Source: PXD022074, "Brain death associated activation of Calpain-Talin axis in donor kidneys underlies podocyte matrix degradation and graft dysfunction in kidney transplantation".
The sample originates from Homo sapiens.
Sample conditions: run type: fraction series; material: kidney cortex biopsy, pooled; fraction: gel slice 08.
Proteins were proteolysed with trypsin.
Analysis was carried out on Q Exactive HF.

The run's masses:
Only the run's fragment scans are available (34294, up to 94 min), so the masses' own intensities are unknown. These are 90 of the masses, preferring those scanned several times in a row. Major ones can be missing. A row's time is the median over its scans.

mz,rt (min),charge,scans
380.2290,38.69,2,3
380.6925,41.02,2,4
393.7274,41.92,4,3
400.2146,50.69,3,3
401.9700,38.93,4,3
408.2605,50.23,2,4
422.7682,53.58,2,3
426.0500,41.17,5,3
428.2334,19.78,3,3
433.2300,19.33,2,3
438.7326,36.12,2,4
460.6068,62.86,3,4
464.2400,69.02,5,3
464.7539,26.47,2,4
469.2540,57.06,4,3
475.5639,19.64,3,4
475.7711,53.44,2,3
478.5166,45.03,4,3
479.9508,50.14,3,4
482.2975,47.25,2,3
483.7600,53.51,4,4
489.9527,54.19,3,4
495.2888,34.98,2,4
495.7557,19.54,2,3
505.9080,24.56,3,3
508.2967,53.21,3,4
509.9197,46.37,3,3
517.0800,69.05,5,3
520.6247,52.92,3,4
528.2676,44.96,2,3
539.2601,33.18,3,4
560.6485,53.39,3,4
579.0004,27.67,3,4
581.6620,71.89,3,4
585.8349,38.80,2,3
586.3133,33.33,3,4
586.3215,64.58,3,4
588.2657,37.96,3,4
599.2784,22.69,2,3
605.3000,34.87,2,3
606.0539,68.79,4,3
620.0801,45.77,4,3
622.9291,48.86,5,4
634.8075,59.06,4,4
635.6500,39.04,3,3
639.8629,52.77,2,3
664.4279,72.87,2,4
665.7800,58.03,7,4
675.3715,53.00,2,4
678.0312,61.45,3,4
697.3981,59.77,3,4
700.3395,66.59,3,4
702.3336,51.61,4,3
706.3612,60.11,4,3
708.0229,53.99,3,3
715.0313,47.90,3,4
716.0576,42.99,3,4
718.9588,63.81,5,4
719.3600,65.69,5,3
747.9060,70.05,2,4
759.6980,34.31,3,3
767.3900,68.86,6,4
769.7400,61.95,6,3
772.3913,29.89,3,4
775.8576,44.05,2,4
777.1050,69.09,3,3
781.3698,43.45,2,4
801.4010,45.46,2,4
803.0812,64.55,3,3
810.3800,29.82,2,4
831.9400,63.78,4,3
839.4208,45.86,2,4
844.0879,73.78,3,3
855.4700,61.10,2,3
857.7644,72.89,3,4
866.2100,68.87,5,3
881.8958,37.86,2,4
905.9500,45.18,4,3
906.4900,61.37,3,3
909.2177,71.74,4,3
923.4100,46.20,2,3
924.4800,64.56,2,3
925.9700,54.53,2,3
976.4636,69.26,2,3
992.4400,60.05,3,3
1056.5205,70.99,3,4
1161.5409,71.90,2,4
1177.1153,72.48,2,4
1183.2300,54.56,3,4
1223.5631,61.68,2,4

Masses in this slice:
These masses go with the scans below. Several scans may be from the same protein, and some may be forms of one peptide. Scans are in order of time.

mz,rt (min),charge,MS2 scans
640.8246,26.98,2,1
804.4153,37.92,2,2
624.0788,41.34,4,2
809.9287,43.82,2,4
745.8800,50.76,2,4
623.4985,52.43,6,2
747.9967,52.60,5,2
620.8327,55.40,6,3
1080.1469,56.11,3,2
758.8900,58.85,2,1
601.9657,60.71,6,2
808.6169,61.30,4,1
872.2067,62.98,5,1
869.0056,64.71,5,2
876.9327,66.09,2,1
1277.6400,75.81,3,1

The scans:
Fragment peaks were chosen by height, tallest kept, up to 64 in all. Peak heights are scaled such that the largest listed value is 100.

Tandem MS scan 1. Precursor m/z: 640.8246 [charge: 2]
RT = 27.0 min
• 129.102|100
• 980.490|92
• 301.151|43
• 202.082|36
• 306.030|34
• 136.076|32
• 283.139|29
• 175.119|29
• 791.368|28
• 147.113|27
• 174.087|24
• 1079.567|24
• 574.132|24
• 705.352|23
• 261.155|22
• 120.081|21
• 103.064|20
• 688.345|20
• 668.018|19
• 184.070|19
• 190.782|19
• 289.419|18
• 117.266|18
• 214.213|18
Sequence: NSVFQQGMKNK (0.90)
From: Sodium/potassium-transporting ATPase subunit alpha-1 (ATP1A1, P05023) (or a close relative)
Marked peaks: 147.113 y1 | 261.155 y2 | 980.490 y8 | 1079.567 y9 | 202.082 b2 | 301.151 b3 | 129.102 y1-18 | 688.345 y6-17 | 184.070 b2-18 | 283.139 b3-18 | 174.087 a2 | 120.081 Imm-F

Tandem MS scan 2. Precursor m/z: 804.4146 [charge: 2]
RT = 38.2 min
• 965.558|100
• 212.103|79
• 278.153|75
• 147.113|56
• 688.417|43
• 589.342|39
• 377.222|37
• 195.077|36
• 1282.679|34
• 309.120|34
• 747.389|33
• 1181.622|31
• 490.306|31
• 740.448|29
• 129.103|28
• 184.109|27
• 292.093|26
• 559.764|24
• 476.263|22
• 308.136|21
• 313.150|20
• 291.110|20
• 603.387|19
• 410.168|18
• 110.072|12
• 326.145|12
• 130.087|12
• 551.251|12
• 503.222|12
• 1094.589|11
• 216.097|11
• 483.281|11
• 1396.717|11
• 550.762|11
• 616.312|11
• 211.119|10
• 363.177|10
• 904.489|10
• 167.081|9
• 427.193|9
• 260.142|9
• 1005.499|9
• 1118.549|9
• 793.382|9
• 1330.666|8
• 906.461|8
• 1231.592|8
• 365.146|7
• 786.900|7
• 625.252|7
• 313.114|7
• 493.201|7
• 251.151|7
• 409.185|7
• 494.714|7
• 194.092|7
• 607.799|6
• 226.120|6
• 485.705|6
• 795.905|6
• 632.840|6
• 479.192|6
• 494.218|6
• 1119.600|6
Sequence: NPNTSEPQHLLVMK (0.99)
From: Sodium/potassium-transporting ATPase subunit alpha-1 (ATP1A1, P05023)
Marked peaks: 147.113 y1 | 278.153 y2 | 377.222 y3 | 490.306 y4 | 603.387 y5 | 740.448 y6 | 965.558 y8 | 483.281 y8^2 | 1094.589 y9 | 1181.622 y10 | 1282.679 y11 | 1396.717 y12 | 747.389 y13^2 | 212.103 b2 | 326.145 b3 | 427.193 b4 | 503.222 b9^2 | 559.764 b10^2 | 1231.592 b11 | 616.312 b11^2 | 1330.666 b12 | 129.103 y1-18 | 130.087 y1-17 | 260.142 y2-18 | 632.840 y11-18^2 | 194.092 b2-18 | 195.077 b2-17 | 308.136 b3-18 | 309.120 b3-17 | 409.185 b4-18 | 410.168 b4-17 | 625.252 b6-18 | 494.218 b9-18^2 | 494.714 b9-17^2 | 550.762 b10-18^2 | 551.251 b10-17^2 | 607.799 b11-17^2 | 184.109 a2 | 795.905 precursor-17^2 | 216.097 internal NT | 226.120 internal PQ | 251.151 internal HL | 313.150 internal PNT | 363.177 internal PQH | 476.263 internal PQHL | 589.342 internal PQHLL | 688.417 internal PQHLLV | 110.072 Imm-H

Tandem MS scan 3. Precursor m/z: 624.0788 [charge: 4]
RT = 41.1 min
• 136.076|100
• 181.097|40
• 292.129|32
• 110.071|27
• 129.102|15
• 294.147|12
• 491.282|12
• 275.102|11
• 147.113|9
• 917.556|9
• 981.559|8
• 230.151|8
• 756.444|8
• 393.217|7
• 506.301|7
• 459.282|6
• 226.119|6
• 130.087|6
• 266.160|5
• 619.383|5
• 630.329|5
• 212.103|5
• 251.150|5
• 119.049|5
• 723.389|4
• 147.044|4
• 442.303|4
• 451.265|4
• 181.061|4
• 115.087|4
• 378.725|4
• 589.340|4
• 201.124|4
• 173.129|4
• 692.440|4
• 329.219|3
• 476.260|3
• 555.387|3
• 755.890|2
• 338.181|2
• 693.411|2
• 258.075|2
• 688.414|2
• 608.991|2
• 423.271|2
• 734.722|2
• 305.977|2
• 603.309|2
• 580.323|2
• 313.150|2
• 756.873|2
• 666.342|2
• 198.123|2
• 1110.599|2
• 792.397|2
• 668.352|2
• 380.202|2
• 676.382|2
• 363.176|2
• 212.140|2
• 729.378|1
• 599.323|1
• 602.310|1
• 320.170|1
Sequence: YQLSIHKNPNTSEPQHLLVM(+15.99)K (0.99)
From: Sodium/potassium-transporting ATPase subunit alpha-1 (ATP1A1, P05023)
Marked peaks: 147.113 y1 | 294.147 y2 | 393.217 y3 | 506.301 y4 | 619.383 y5 | 756.444 y6 | 378.725 y6^2 | 981.559 y8 | 491.282 y8^2 | 1110.599 y9 | 599.323 y10^2 | 630.329 y16^3 | 734.722 y19^3 | 292.129 b2 | 756.873 b13^2 | 129.102 y1-18 | 130.087 y1-17 | 230.151 y2-64 | 329.219 y3-64 | 442.303 y4-64 | 555.387 y5-64 | 692.440 y6-64 | 917.556 y8-64 | 459.282 y8-64^2 | 275.102 b2-17 | 173.129 internal LS-28 | 198.123 internal PQ-28 | 201.124 internal LS | 212.103 internal NP | 226.119 internal PQ | 251.150 internal IH | 266.160 internal HK | 313.150 internal PNT | 320.170 internal SIH-18 | 338.181 internal SIH | 363.176 internal PQH | 380.202 internal HKN | 451.265 internal LSIH | 476.260 internal PQHL | 688.414 internal PQHLLV | 110.071 Imm-H | 136.076 Imm-Y

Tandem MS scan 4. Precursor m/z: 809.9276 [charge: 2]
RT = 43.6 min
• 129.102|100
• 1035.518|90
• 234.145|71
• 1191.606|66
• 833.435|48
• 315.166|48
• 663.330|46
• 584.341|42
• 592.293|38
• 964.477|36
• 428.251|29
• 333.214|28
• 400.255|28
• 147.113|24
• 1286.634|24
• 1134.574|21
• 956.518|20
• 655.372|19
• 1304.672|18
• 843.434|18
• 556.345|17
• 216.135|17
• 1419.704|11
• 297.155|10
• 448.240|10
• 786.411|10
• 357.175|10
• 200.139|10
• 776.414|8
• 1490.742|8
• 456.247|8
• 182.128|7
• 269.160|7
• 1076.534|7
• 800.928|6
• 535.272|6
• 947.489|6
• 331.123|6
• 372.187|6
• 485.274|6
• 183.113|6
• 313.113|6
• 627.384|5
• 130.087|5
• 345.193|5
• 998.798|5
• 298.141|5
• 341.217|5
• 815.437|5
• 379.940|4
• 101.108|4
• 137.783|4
Sequence: KADIGVAMGIAGSDVSK (0.99)
From: Sodium/potassium-transporting ATPase subunit alpha-1 (ATP1A1, P05023) (or a close relative)
Marked peaks: 147.113 y1 | 234.145 y2 | 333.214 y3 | 448.240 y4 | 535.272 y5 | 592.293 y6 | 663.330 y7 | 776.414 y8 | 833.435 y9 | 964.477 y10 | 1035.518 y11 | 1134.574 y12 | 1191.606 y13 | 1304.672 y14 | 1419.704 y15 | 1490.742 y16 | 200.139 b2 | 315.166 b3 | 428.251 b4 | 485.274 b5 | 584.341 b6 | 655.372 b7 | 786.411 b8 | 843.434 b9 | 956.518 b10 | 1286.634 b14 | 129.102 y1-18 | 130.087 y1-17 | 216.135 y2-18 | 815.437 y9-18 | 182.128 b2-18 | 183.113 b2-17 | 297.155 b3-18 | 298.141 b3-17 | 101.108 a1 | 400.255 a4 | 556.345 a6 | 627.384 a7 | 800.928 precursor-18^2 | 331.123 internal AGSD | 341.217 internal IGVA | 357.175 internal ADIG

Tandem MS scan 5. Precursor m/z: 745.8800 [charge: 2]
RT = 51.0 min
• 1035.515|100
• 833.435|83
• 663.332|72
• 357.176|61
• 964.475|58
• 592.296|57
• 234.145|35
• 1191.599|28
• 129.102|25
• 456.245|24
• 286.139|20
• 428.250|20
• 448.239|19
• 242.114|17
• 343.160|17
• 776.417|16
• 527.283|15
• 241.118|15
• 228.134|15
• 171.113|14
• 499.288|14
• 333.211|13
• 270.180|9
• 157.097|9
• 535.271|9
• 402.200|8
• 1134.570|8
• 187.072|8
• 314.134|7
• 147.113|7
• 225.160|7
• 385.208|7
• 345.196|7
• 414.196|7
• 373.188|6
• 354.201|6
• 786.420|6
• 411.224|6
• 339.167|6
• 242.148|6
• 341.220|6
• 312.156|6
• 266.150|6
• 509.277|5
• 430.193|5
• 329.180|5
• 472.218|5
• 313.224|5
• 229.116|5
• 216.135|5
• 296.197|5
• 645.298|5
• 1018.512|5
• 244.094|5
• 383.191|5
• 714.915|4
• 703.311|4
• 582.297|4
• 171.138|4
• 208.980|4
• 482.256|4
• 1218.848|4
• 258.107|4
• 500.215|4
Against scan 4, the neutral mass is about 128.10 Da lighter. The peaks in common include scan 4's y6, y7, y8, y9, y10, y11, y12 and y13. Shifted by that mass: scan 4's b3 to 187.072 (b2 here), b5 to 357.176 (b4 here), b6 to 456.245 (b5 here), b7 to 527.283 (b6 here).
Sequence: ADIGVAMGIAGSDVSK (0.99)
From: Sodium/potassium-transporting ATPase subunit alpha-1 (ATP1A1, P05023) (or a close relative)
Marked peaks: 147.113 y1 | 234.145 y2 | 333.211 y3 | 448.239 y4 | 535.271 y5 | 592.296 y6 | 663.332 y7 | 776.417 y8 | 833.435 y9 | 964.475 y10 | 1035.515 y11 | 1134.570 y12 | 1191.599 y13 | 187.072 b2 | 357.176 b4 | 456.245 b5 | 527.283 b6 | 129.102 y1-18 | 216.135 y2-18 | 339.167 b4-18 | 509.277 b6-18 | 329.180 a4 | 428.250 a5 | 499.288 a6 | 157.097 internal GV | 171.113 internal IG | 228.134 internal GVA | 229.116 internal DI | 242.148 internal GIA | 270.180 internal IGV | 286.139 internal DIG | 341.220 internal IGVA | 373.188 internal AMGI | 385.208 internal DIGV

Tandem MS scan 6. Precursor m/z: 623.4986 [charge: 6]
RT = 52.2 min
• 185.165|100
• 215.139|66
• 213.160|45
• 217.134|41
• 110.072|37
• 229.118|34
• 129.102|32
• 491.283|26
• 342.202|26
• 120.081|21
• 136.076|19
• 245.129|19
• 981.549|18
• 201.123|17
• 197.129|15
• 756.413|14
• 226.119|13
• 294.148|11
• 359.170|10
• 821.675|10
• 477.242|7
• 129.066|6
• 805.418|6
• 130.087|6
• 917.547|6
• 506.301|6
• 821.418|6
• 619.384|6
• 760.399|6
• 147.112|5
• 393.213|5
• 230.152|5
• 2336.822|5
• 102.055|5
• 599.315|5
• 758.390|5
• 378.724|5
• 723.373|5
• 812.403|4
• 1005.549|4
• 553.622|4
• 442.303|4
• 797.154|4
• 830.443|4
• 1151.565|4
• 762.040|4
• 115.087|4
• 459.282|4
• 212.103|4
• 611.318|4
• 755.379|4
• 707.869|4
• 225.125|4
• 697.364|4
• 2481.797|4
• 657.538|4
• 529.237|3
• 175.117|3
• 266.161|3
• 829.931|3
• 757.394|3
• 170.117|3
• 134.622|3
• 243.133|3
Relative to scan 3, the neutral mass is about 1242.66 Da heavier. Shared peaks include that scan's y2, y3, y4, y5, y6^2, y8, y8^2 and y10^2.
Sequence: IVEIPFNSTNKYQLSIHKNPNTSEPQHLLVM(+15.99)K (0.90)
From: Sodium/potassium-transporting ATPase subunit alpha-1 (ATP1A1, P05023)
Marked peaks: 147.112 y1 | 294.148 y2 | 393.213 y3 | 506.301 y4 | 619.384 y5 | 378.724 y6^2 | 981.549 y8 | 491.283 y8^2 | 599.315 y10^2 | 755.379 y13^2 | 812.403 y14^2 | 213.160 b2 | 342.202 b3 | 129.102 y1-18 | 130.087 y1-17 | 442.303 y4-64 | 917.547 y8-64 | 459.282 y8-64^2 | 185.165 a2 | 201.123 internal LS | 212.103 internal NP | 215.139 internal EI-28 | 217.134 internal PF-28 | 225.125 internal EI-18 | 226.119 internal PQ | 229.118 internal VE | 243.133 internal EI | 245.129 internal PF | 266.161 internal HK | 359.170 internal PFN | 102.055 Imm-E | 110.072 Imm-H | 120.081 Imm-F | 136.076 Imm-Y

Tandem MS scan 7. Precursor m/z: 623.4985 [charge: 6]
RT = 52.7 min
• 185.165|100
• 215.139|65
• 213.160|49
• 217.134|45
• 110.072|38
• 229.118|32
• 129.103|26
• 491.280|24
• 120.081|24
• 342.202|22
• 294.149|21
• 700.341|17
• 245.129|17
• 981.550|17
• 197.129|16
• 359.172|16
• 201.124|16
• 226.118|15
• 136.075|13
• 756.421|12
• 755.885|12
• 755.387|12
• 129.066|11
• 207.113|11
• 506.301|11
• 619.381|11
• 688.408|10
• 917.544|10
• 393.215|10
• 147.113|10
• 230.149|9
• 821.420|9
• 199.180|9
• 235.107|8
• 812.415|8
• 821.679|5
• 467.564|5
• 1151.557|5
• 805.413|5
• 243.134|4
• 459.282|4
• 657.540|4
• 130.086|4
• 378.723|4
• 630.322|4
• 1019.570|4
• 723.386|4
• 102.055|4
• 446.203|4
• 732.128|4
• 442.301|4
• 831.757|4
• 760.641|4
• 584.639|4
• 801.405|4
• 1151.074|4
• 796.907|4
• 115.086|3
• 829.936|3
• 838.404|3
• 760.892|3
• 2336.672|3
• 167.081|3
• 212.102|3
Same precursor as scan 6 and at about the same time. The peaks in common include scan 6's y3, y4, y5, y6^2, y8, y8^2, y13^2 and y14^2.
Sequence: IVEIPFNSTNKYQLSIHKNPNTSEPQHLLVM(+15.99)K (0.90)
From: Sodium/potassium-transporting ATPase subunit alpha-1 (ATP1A1, P05023)
Marked peaks: 147.113 y1 | 294.149 y2 | 393.215 y3 | 506.301 y4 | 619.381 y5 | 378.723 y6^2 | 981.550 y8 | 491.280 y8^2 | 755.387 y13^2 | 812.415 y14^2 | 584.639 y15^3 | 630.322 y16^3 | 831.757 y21^3 | 213.160 b2 | 342.202 b3 | 129.103 y1-18 | 130.086 y1-17 | 230.149 y2-64 | 442.301 y4-64 | 459.282 y8-64^2 | 723.386 y13-64^2 | 185.165 a2 | 201.124 internal LS | 212.102 internal NP | 215.139 internal EI-28 | 217.134 internal PF-28 | 226.118 internal PQ | 229.118 internal VE | 243.134 internal EI | 245.129 internal PF | 359.172 internal PFN | 446.203 internal PFNS | 688.408 internal PQHLLV | 102.055 Imm-E | 110.072 Imm-H | 120.081 Imm-F | 136.075 Imm-Y | 755.885 y13^2 isotope

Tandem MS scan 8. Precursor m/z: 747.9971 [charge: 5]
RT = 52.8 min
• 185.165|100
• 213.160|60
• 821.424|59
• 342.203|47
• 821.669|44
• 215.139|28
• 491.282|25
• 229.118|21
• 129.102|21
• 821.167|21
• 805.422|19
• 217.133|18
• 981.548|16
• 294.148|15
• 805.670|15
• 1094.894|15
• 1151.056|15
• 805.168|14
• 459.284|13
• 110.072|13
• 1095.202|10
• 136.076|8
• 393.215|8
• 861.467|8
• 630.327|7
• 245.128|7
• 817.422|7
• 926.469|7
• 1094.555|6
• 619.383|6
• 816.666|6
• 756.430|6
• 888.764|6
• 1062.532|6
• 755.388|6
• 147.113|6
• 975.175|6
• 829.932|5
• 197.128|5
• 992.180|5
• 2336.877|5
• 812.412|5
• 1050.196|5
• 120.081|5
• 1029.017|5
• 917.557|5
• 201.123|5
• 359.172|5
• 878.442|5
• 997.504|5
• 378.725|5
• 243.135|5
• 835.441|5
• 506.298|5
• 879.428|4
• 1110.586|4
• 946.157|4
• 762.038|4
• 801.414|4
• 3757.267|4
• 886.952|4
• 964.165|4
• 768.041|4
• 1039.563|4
Same neutral mass as scan 6, at another charge. Recurring here: that scan's y3, y4, y5, y6^2, y8, y8^2, y13^2 and y14^2.
Sequence: IVEIPFNSTNKYQLSIHKNPNTSEPQHLLVM(+15.99)K (0.99)
From: Sodium/potassium-transporting ATPase subunit alpha-1 (ATP1A1, P05023)
Marked peaks: 147.113 y1 | 294.148 y2 | 393.215 y3 | 506.298 y4 | 619.383 y5 | 756.430 y6 | 378.725 y6^2 | 981.548 y8 | 491.282 y8^2 | 1110.586 y9 | 755.388 y13^2 | 812.412 y14^2 | 630.327 y16^3 | 946.157 y24^3 | 975.175 y25^3 | 1094.555 y28^3 | 213.160 b2 | 342.203 b3 | 129.102 y1-18 | 917.557 y8-64 | 459.284 y8-64^2 | 185.165 a2 | 201.123 internal LS | 215.139 internal EI-28 | 217.133 internal PF-28 | 229.118 internal VE | 243.135 internal EI | 245.128 internal PF | 359.172 internal PFN | 110.072 Imm-H | 120.081 Imm-F | 136.076 Imm-Y | 1094.894 y28^3 isotope

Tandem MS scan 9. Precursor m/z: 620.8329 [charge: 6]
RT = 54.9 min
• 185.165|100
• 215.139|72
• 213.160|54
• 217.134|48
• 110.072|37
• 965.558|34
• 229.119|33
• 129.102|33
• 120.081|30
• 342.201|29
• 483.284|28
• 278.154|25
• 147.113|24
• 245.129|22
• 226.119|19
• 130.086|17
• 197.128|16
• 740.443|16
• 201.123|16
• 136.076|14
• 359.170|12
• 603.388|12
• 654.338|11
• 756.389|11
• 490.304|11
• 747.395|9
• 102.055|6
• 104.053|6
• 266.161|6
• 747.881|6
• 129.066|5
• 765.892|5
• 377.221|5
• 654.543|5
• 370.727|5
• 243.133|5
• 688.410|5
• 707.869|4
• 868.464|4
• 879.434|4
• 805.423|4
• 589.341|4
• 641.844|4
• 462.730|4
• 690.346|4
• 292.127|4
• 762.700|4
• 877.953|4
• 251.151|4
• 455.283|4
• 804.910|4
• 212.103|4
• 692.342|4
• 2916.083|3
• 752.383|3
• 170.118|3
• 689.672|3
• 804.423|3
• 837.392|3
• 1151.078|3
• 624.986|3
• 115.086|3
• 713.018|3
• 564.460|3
Relative to scan 7, the neutral mass is about 15.99 Da lighter. Recurring here: scan 7's b2, b3 and y1. Shifted by that mass, divided by the ion's charge: scan 7's y2 to 278.154, y3 to 377.221, y4 to 490.304, y5 to 603.388, y6^2 to 370.727.
Sequence: IVEIPFNSTNKYQLSIHKNPNTSEPQHLLVMK (0.90)
From: Sodium/potassium-transporting ATPase subunit alpha-1 (ATP1A1, P05023)
Marked peaks: 147.113 y1 | 278.154 y2 | 377.221 y3 | 490.304 y4 | 603.388 y5 | 740.443 y6 | 370.727 y6^2 | 965.558 y8 | 483.284 y8^2 | 641.844 y11^2 | 747.395 y13^2 | 804.423 y14^2 | 868.464 y15^2 | 624.986 y16^3 | 213.160 b2 | 342.201 b3 | 455.283 b4 | 129.102 y1-18 | 130.086 y1-17 | 690.346 y12-17^2 | 185.165 a2 | 201.123 internal LS | 212.103 internal NP | 215.139 internal EI-28 | 217.134 internal PF-28 | 226.119 internal PQ | 229.119 internal VE | 243.133 internal EI | 245.129 internal PF | 251.151 internal IH | 266.161 internal HK | 292.127 internal YQ | 359.170 internal PFN | 589.341 internal PQHLL | 688.410 internal PQHLLV | 102.055 Imm-E | 104.053 Imm-M | 110.072 Imm-H | 120.081 Imm-F | 136.076 Imm-Y

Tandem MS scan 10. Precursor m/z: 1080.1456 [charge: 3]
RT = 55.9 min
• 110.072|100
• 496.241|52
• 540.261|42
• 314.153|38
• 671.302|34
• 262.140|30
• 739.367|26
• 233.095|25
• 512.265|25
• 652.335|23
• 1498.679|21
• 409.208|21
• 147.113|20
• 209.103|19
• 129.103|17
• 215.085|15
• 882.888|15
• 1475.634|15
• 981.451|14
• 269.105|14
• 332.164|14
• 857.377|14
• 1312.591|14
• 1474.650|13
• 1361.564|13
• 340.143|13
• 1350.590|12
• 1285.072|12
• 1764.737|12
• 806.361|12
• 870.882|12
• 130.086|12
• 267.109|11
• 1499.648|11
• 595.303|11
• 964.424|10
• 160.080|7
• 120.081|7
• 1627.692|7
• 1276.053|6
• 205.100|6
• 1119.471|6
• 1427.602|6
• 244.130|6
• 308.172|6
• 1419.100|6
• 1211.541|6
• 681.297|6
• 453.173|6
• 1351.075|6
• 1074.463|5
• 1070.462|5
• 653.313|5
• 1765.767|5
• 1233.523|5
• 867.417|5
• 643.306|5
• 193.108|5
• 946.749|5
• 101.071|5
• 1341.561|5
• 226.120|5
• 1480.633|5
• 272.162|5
Sequence: MTVAHMWFDNQIHEADTTENQSGVSFDK (0.99)
From: Sodium/potassium-transporting ATPase subunit alpha-1 (ATP1A1, P05023)
Marked peaks: 147.113 y1 | 262.140 y2 | 409.208 y3 | 496.241 y4 | 595.303 y5 | 652.335 y6 | 739.367 y7 | 867.417 y8 | 981.451 y9 | 1211.541 y11 | 1312.591 y12 | 1427.602 y13 | 1498.679 y14 | 1627.692 y15 | 1764.737 y16 | 882.888 y16^2 | 233.095 b2 | 332.164 b3 | 540.261 b5 | 671.302 b6 | 857.377 b7 | 1119.471 b9 | 1233.523 b10 | 1361.564 b11 | 681.297 b11^2 | 1474.650 b12 | 806.361 b13^2 | 870.882 b14^2 | 129.103 y1-18 | 130.086 y1-17 | 244.130 y2-18 | 964.424 y9-17 | 1480.633 y14-18 | 1276.053 y22-17^2 | 1341.561 y23-17^2 | 215.085 b2-18 | 314.153 b3-18 | 1285.072 b22-18^2 | 205.100 a2 | 512.265 a5 | 643.306 a6 | 1074.463 precursor-17^3 | 209.103 internal AH | 267.109 internal HE | 269.105 internal HM | 272.162 internal TVA | 308.172 internal VAH | 340.143 internal AHM | 453.173 internal HEAD | 101.071 Imm-Q | 110.072 Imm-H | 120.081 Imm-F

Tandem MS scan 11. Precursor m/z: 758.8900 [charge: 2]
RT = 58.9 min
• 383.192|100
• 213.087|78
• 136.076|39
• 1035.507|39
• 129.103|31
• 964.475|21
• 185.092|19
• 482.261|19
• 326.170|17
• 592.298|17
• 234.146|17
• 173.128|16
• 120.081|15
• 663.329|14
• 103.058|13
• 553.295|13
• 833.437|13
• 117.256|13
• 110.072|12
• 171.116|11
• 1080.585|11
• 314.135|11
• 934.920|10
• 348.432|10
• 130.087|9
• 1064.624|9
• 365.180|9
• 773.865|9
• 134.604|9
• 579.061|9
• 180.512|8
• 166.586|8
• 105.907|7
Against scan 5, the neutral mass is about 26.02 Da heavier. The peaks in common include scan 5's y2, y6, y7, y9, y10 and y11. Shifted by that mass: that scan's b2 to 213.087, b4 to 383.192, b5 to 482.261, b6 to 553.295.
Sequence: (+26.02)-ADIGVAMGIAGSDVSK (0.90)
From: Sodium/potassium-transporting ATPase subunit alpha-1 (ATP1A1, P05023) (or a close relative)
Marked peaks: 234.146 y2 | 592.298 y6 | 663.329 y7 | 833.437 y9 | 964.475 y10 | 1035.507 y11 | 213.087 b2 | 326.170 b3 | 383.192 b4 | 482.261 b5 | 553.295 b6 | 129.103 y1-18 | 130.087 y1-17 | 365.180 b4-18 | 185.092 a2

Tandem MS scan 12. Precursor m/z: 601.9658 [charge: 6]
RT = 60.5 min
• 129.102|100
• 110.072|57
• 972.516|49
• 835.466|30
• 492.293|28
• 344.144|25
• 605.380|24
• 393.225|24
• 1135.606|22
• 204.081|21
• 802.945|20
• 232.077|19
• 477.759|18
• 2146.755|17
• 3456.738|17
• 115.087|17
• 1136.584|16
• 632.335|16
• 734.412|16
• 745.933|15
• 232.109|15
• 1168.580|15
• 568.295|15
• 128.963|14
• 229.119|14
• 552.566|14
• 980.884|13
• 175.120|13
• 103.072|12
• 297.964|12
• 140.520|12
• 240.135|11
Sequence: AC(+57.02)VVHGSDLKDM(+15.99)TSEQLDDILKYHTEIVFAR (0.90)
From: Sodium/potassium-transporting ATPase subunit alpha-1 (ATP1A1, P05023)
Marked peaks: 175.120 y1 | 393.225 y3 | 492.293 y4 | 605.380 y5 | 734.412 y6 | 835.466 y7 | 972.516 y8 | 1135.606 y9 | 568.295 y9^2 | 632.335 y10^2 | 802.945 y13^2 | 232.077 b2 | 477.759 y8-18^2 | 204.081 a2 | 229.119 internal DL | 344.144 internal LDD | 110.072 Imm-H

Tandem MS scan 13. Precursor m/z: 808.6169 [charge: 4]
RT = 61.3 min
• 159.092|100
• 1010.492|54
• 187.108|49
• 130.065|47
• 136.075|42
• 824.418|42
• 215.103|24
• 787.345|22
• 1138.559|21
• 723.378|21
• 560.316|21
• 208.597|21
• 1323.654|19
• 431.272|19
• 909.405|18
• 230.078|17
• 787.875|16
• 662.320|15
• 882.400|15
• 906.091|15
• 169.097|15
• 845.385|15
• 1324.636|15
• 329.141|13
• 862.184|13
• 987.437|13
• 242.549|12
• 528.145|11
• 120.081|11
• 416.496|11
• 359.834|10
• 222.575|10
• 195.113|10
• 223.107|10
Sequence: VDWDDRWINDVEDSYGQQWTYEQRK (0.90)
From: Sodium/potassium-transporting ATPase subunit alpha-1 (ATP1A1, P05023)
Marked peaks: 431.272 y3 | 560.316 y4 | 723.378 y5 | 824.418 y6 | 1010.492 y7 | 1138.559 y8 | 1323.654 y10 | 662.320 y10^2 | 909.405 y14^2 | 906.091 y21^3 | 215.103 b2 | 787.345 b6 | 187.108 a2 | 230.078 internal ND | 136.075 Imm-Y | 159.092 Imm-W

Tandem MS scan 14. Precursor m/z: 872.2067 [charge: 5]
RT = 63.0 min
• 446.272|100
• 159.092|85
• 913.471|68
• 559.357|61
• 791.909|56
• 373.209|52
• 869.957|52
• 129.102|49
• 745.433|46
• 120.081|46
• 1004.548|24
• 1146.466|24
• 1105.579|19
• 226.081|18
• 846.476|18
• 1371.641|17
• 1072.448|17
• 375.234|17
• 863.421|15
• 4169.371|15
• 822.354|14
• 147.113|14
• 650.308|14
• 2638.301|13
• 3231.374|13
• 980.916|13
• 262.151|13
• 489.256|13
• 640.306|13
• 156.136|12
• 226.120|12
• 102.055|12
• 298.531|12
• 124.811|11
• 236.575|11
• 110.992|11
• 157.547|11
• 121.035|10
Sequence: M(+15.99)TVAHM(+15.99)WFDNQIHEADTTENQSGVSFDKTSATWLALSR (0.90)
From: Sodium/potassium-transporting ATPase subunit alpha-1 (ATP1A1, P05023)
Marked peaks: 262.151 y2 | 375.234 y3 | 446.272 y4 | 559.357 y5 | 745.433 y6 | 846.476 y7 | 1004.548 y9 | 1105.579 y10 | 791.909 y14^2 | 869.957 y16^2 | 913.471 y17^2 | 822.354 b13^2 | 1072.448 b18-17^2 | 102.055 Imm-E | 120.081 Imm-F | 159.092 Imm-W

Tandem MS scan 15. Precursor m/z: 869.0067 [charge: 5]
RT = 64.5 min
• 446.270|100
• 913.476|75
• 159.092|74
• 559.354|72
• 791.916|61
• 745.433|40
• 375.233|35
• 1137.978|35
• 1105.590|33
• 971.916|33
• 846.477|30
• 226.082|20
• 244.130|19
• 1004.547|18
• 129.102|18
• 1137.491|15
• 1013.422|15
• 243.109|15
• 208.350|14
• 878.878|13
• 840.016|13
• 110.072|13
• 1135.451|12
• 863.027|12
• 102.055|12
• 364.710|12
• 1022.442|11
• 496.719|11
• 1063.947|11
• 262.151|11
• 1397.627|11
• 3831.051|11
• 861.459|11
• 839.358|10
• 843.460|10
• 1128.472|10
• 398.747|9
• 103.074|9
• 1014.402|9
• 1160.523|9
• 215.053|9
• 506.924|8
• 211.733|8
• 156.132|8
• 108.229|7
Compared with scan 14, the neutral mass is about 16.00 Da lighter. The peaks in common include that scan's y4, y5, y6, y7, y9, y10, y14^2 and y17^2.
Sequence: MTVAHM(+15.99)WFDNQIHEADTTENQSGVSFDKTSATWLALSR (0.55) or M(+15.99)TVAHMWFDNQIHEADTTENQSGVSFDKTSATWLALSR (0.30)
From: Sodium/potassium-transporting ATPase subunit alpha-1 (ATP1A1, P05023)
Marked peaks under the best match: 262.151 y2 | 375.233 y3 | 446.270 y4 | 559.354 y5 | 745.433 y6 | 846.477 y7 | 1004.547 y9 | 1105.590 y10 | 791.916 y14^2 | 913.476 y17^2 | 1135.451 b9 | 878.878 b14^2 | 971.916 b16^2 | 1022.442 b17^2 | 1137.491 b19^2 | 839.358 b21^3 | 364.710 y6-17^2 | 861.459 y16-17^2 | 1013.422 b17-18^2 | 1063.947 b18-18^2 | 1128.472 b19-18^2 | 243.109 internal NQ | 244.130 internal DK | 102.055 Imm-E | 110.072 Imm-H | 159.092 Imm-W

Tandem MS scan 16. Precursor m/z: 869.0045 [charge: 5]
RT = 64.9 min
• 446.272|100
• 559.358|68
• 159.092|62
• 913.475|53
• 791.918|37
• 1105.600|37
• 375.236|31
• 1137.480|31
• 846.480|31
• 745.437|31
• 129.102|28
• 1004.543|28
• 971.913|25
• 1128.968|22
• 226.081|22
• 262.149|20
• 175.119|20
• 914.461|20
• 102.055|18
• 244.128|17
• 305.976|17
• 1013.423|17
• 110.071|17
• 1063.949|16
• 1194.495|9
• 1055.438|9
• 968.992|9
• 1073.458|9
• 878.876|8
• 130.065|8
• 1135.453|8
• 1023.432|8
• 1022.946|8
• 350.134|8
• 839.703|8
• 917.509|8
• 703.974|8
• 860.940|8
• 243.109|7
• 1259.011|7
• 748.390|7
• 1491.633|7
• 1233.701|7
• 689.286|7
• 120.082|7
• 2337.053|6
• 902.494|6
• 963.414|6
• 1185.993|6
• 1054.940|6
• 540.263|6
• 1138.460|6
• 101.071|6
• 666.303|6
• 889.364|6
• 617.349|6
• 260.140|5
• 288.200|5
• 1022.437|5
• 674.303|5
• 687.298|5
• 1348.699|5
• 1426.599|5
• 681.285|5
Compared with scan 14, the neutral mass is about 16.01 Da lighter. Recurring here: scan 14's y4, y5, y6, y7, y9, y10, y14^2 and y17^2.
Sequence: MTVAHM(+15.99)WFDNQIHEADTTENQSGVSFDKTSATWLALSR (0.85) or M(+15.99)TVAHMWFDNQIHEADTTENQSGVSFDKTSATWLALSR (0.10)
From: Sodium/potassium-transporting ATPase subunit alpha-1 (ATP1A1, P05023)
Marked peaks under the best match: 175.119 y1 | 262.149 y2 | 375.236 y3 | 446.272 y4 | 559.358 y5 | 745.437 y6 | 846.480 y7 | 917.509 y8 | 1004.543 y9 | 1105.600 y10 | 1233.701 y11 | 617.349 y11^2 | 1348.699 y12 | 748.390 y13^2 | 791.918 y14^2 | 913.475 y17^2 | 540.263 b5 | 687.298 b6 | 1135.453 b9 | 689.286 b11^2 | 878.876 b14^2 | 971.913 b16^2 | 1022.437 b17^2 | 1137.480 b19^2 | 1194.495 b20^2 | 860.940 y16-18^2 | 968.992 y18-17^2 | 963.414 b16-17^2 | 1013.423 b17-18^2 | 1063.949 b18-18^2 | 1128.968 b19-17^2 | 1185.993 b20-17^2 | 243.109 internal NQ | 244.128 internal DK | 350.134 internal SFD | 101.071 Imm-Q | 102.055 Imm-E | 110.071 Imm-H | 120.082 Imm-F | 159.092 Imm-W | 1022.946 b17^2 isotope

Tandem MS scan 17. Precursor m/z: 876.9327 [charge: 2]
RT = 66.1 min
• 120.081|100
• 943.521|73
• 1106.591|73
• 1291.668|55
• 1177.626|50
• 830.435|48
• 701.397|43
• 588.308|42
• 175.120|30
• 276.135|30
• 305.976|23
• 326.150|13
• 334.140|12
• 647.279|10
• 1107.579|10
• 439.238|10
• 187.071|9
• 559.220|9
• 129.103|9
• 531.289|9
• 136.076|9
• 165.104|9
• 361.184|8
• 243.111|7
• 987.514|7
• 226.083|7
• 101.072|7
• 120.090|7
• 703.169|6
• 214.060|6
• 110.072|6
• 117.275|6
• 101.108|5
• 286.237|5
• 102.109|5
Sequence: DAFQNAYLELGGLGER (0.99)
From: Sodium/potassium-transporting ATPase subunit alpha-1 (ATP1A1, P05023)
Marked peaks: 175.120 y1 | 361.184 y3 | 531.289 y5 | 588.308 y6 | 701.397 y7 | 830.435 y8 | 943.521 y9 | 1106.591 y10 | 1177.626 y11 | 1291.668 y12 | 187.071 b2 | 334.140 b3 | 647.279 b6 | 559.220 b5-17 | 243.111 internal QN | 276.135 internal FQ | 101.072 Imm-Q | 120.081 Imm-F | 136.076 Imm-Y

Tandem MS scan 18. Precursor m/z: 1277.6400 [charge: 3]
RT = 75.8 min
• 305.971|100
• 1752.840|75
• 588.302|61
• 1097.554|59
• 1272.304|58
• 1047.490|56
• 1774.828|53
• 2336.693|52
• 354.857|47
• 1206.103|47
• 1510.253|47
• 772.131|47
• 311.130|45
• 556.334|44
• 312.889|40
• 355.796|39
Sequence: C(+57.02)SSILLHGKEQPLDEELKDAFQNAYLELGGLGER with an M+1 precursor (0.60)
From: Sodium/potassium-transporting ATPase subunit alpha-1 (ATP1A1, P05023), if the peptide is right
Marked peaks: 588.302 y6 | 1752.840 y16 | 1510.253 y27^2 | 1206.103 b21^2

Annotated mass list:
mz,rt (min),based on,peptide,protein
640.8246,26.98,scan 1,NSVFQQGMKNK,ATP1A1 (or a close relative)
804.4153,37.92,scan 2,NPNTSEPQHLLVMK,ATP1A1
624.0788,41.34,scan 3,YQLSIHKNPNTSEPQHLLVM(+15.99)K,ATP1A1
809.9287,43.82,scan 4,KADIGVAMGIAGSDVSK,ATP1A1 (or a close relative)
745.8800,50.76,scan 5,ADIGVAMGIAGSDVSK,ATP1A1 (or a close relative)
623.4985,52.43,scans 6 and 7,IVEIPFNSTNKYQLSIHKNPNTSEPQHLLVM(+15.99)K,ATP1A1
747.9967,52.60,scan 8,IVEIPFNSTNKYQLSIHKNPNTSEPQHLLVM(+15.99)K,ATP1A1
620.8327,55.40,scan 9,IVEIPFNSTNKYQLSIHKNPNTSEPQHLLVMK,ATP1A1
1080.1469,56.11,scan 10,MTVAHMWFDNQIHEADTTENQSGVSFDK,ATP1A1
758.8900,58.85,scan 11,(+26.02)-ADIGVAMGIAGSDVSK,ATP1A1 (or a close relative)
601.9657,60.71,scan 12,AC(+57.02)VVHGSDLKDM(+15.99)TSEQLDDILKYHTEIVFAR,ATP1A1
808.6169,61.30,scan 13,VDWDDRWINDVEDSYGQQWTYEQRK,ATP1A1
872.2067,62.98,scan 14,M(+15.99)TVAHM(+15.99)WFDNQIHEADTTENQSGVSFDKTSATWLALSR,ATP1A1
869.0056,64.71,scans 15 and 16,MTVAHM(+15.99)WFDNQIHEADTTENQSGVSFDKTSATWLALSR (site uncertain),ATP1A1
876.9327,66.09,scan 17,DAFQNAYLELGGLGER,ATP1A1
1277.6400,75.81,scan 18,C(+57.02)SSILLHGKEQPLDEELKDAFQNAYLELGGLGER with an M+1 precursor (uncertain),"ATP1A1, if the peptide is right"

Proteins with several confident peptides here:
- Scans 1, 2, 3, 4, 5, 6, 7, 8, 9, 10, 11, 12, 13, 14, 15, 16 and 17: 11 peptides of Sodium/potassium-transporting ATPase subunit alpha-1 (ATP1A1, P05023). These scans cover residues 386-423, 477-508, 536-551, 662-692, 727-743, 888-912 and 942-952 of its 1023 residues. 3 of the peptides could also come from a close relative. Scan 18 may belong here too.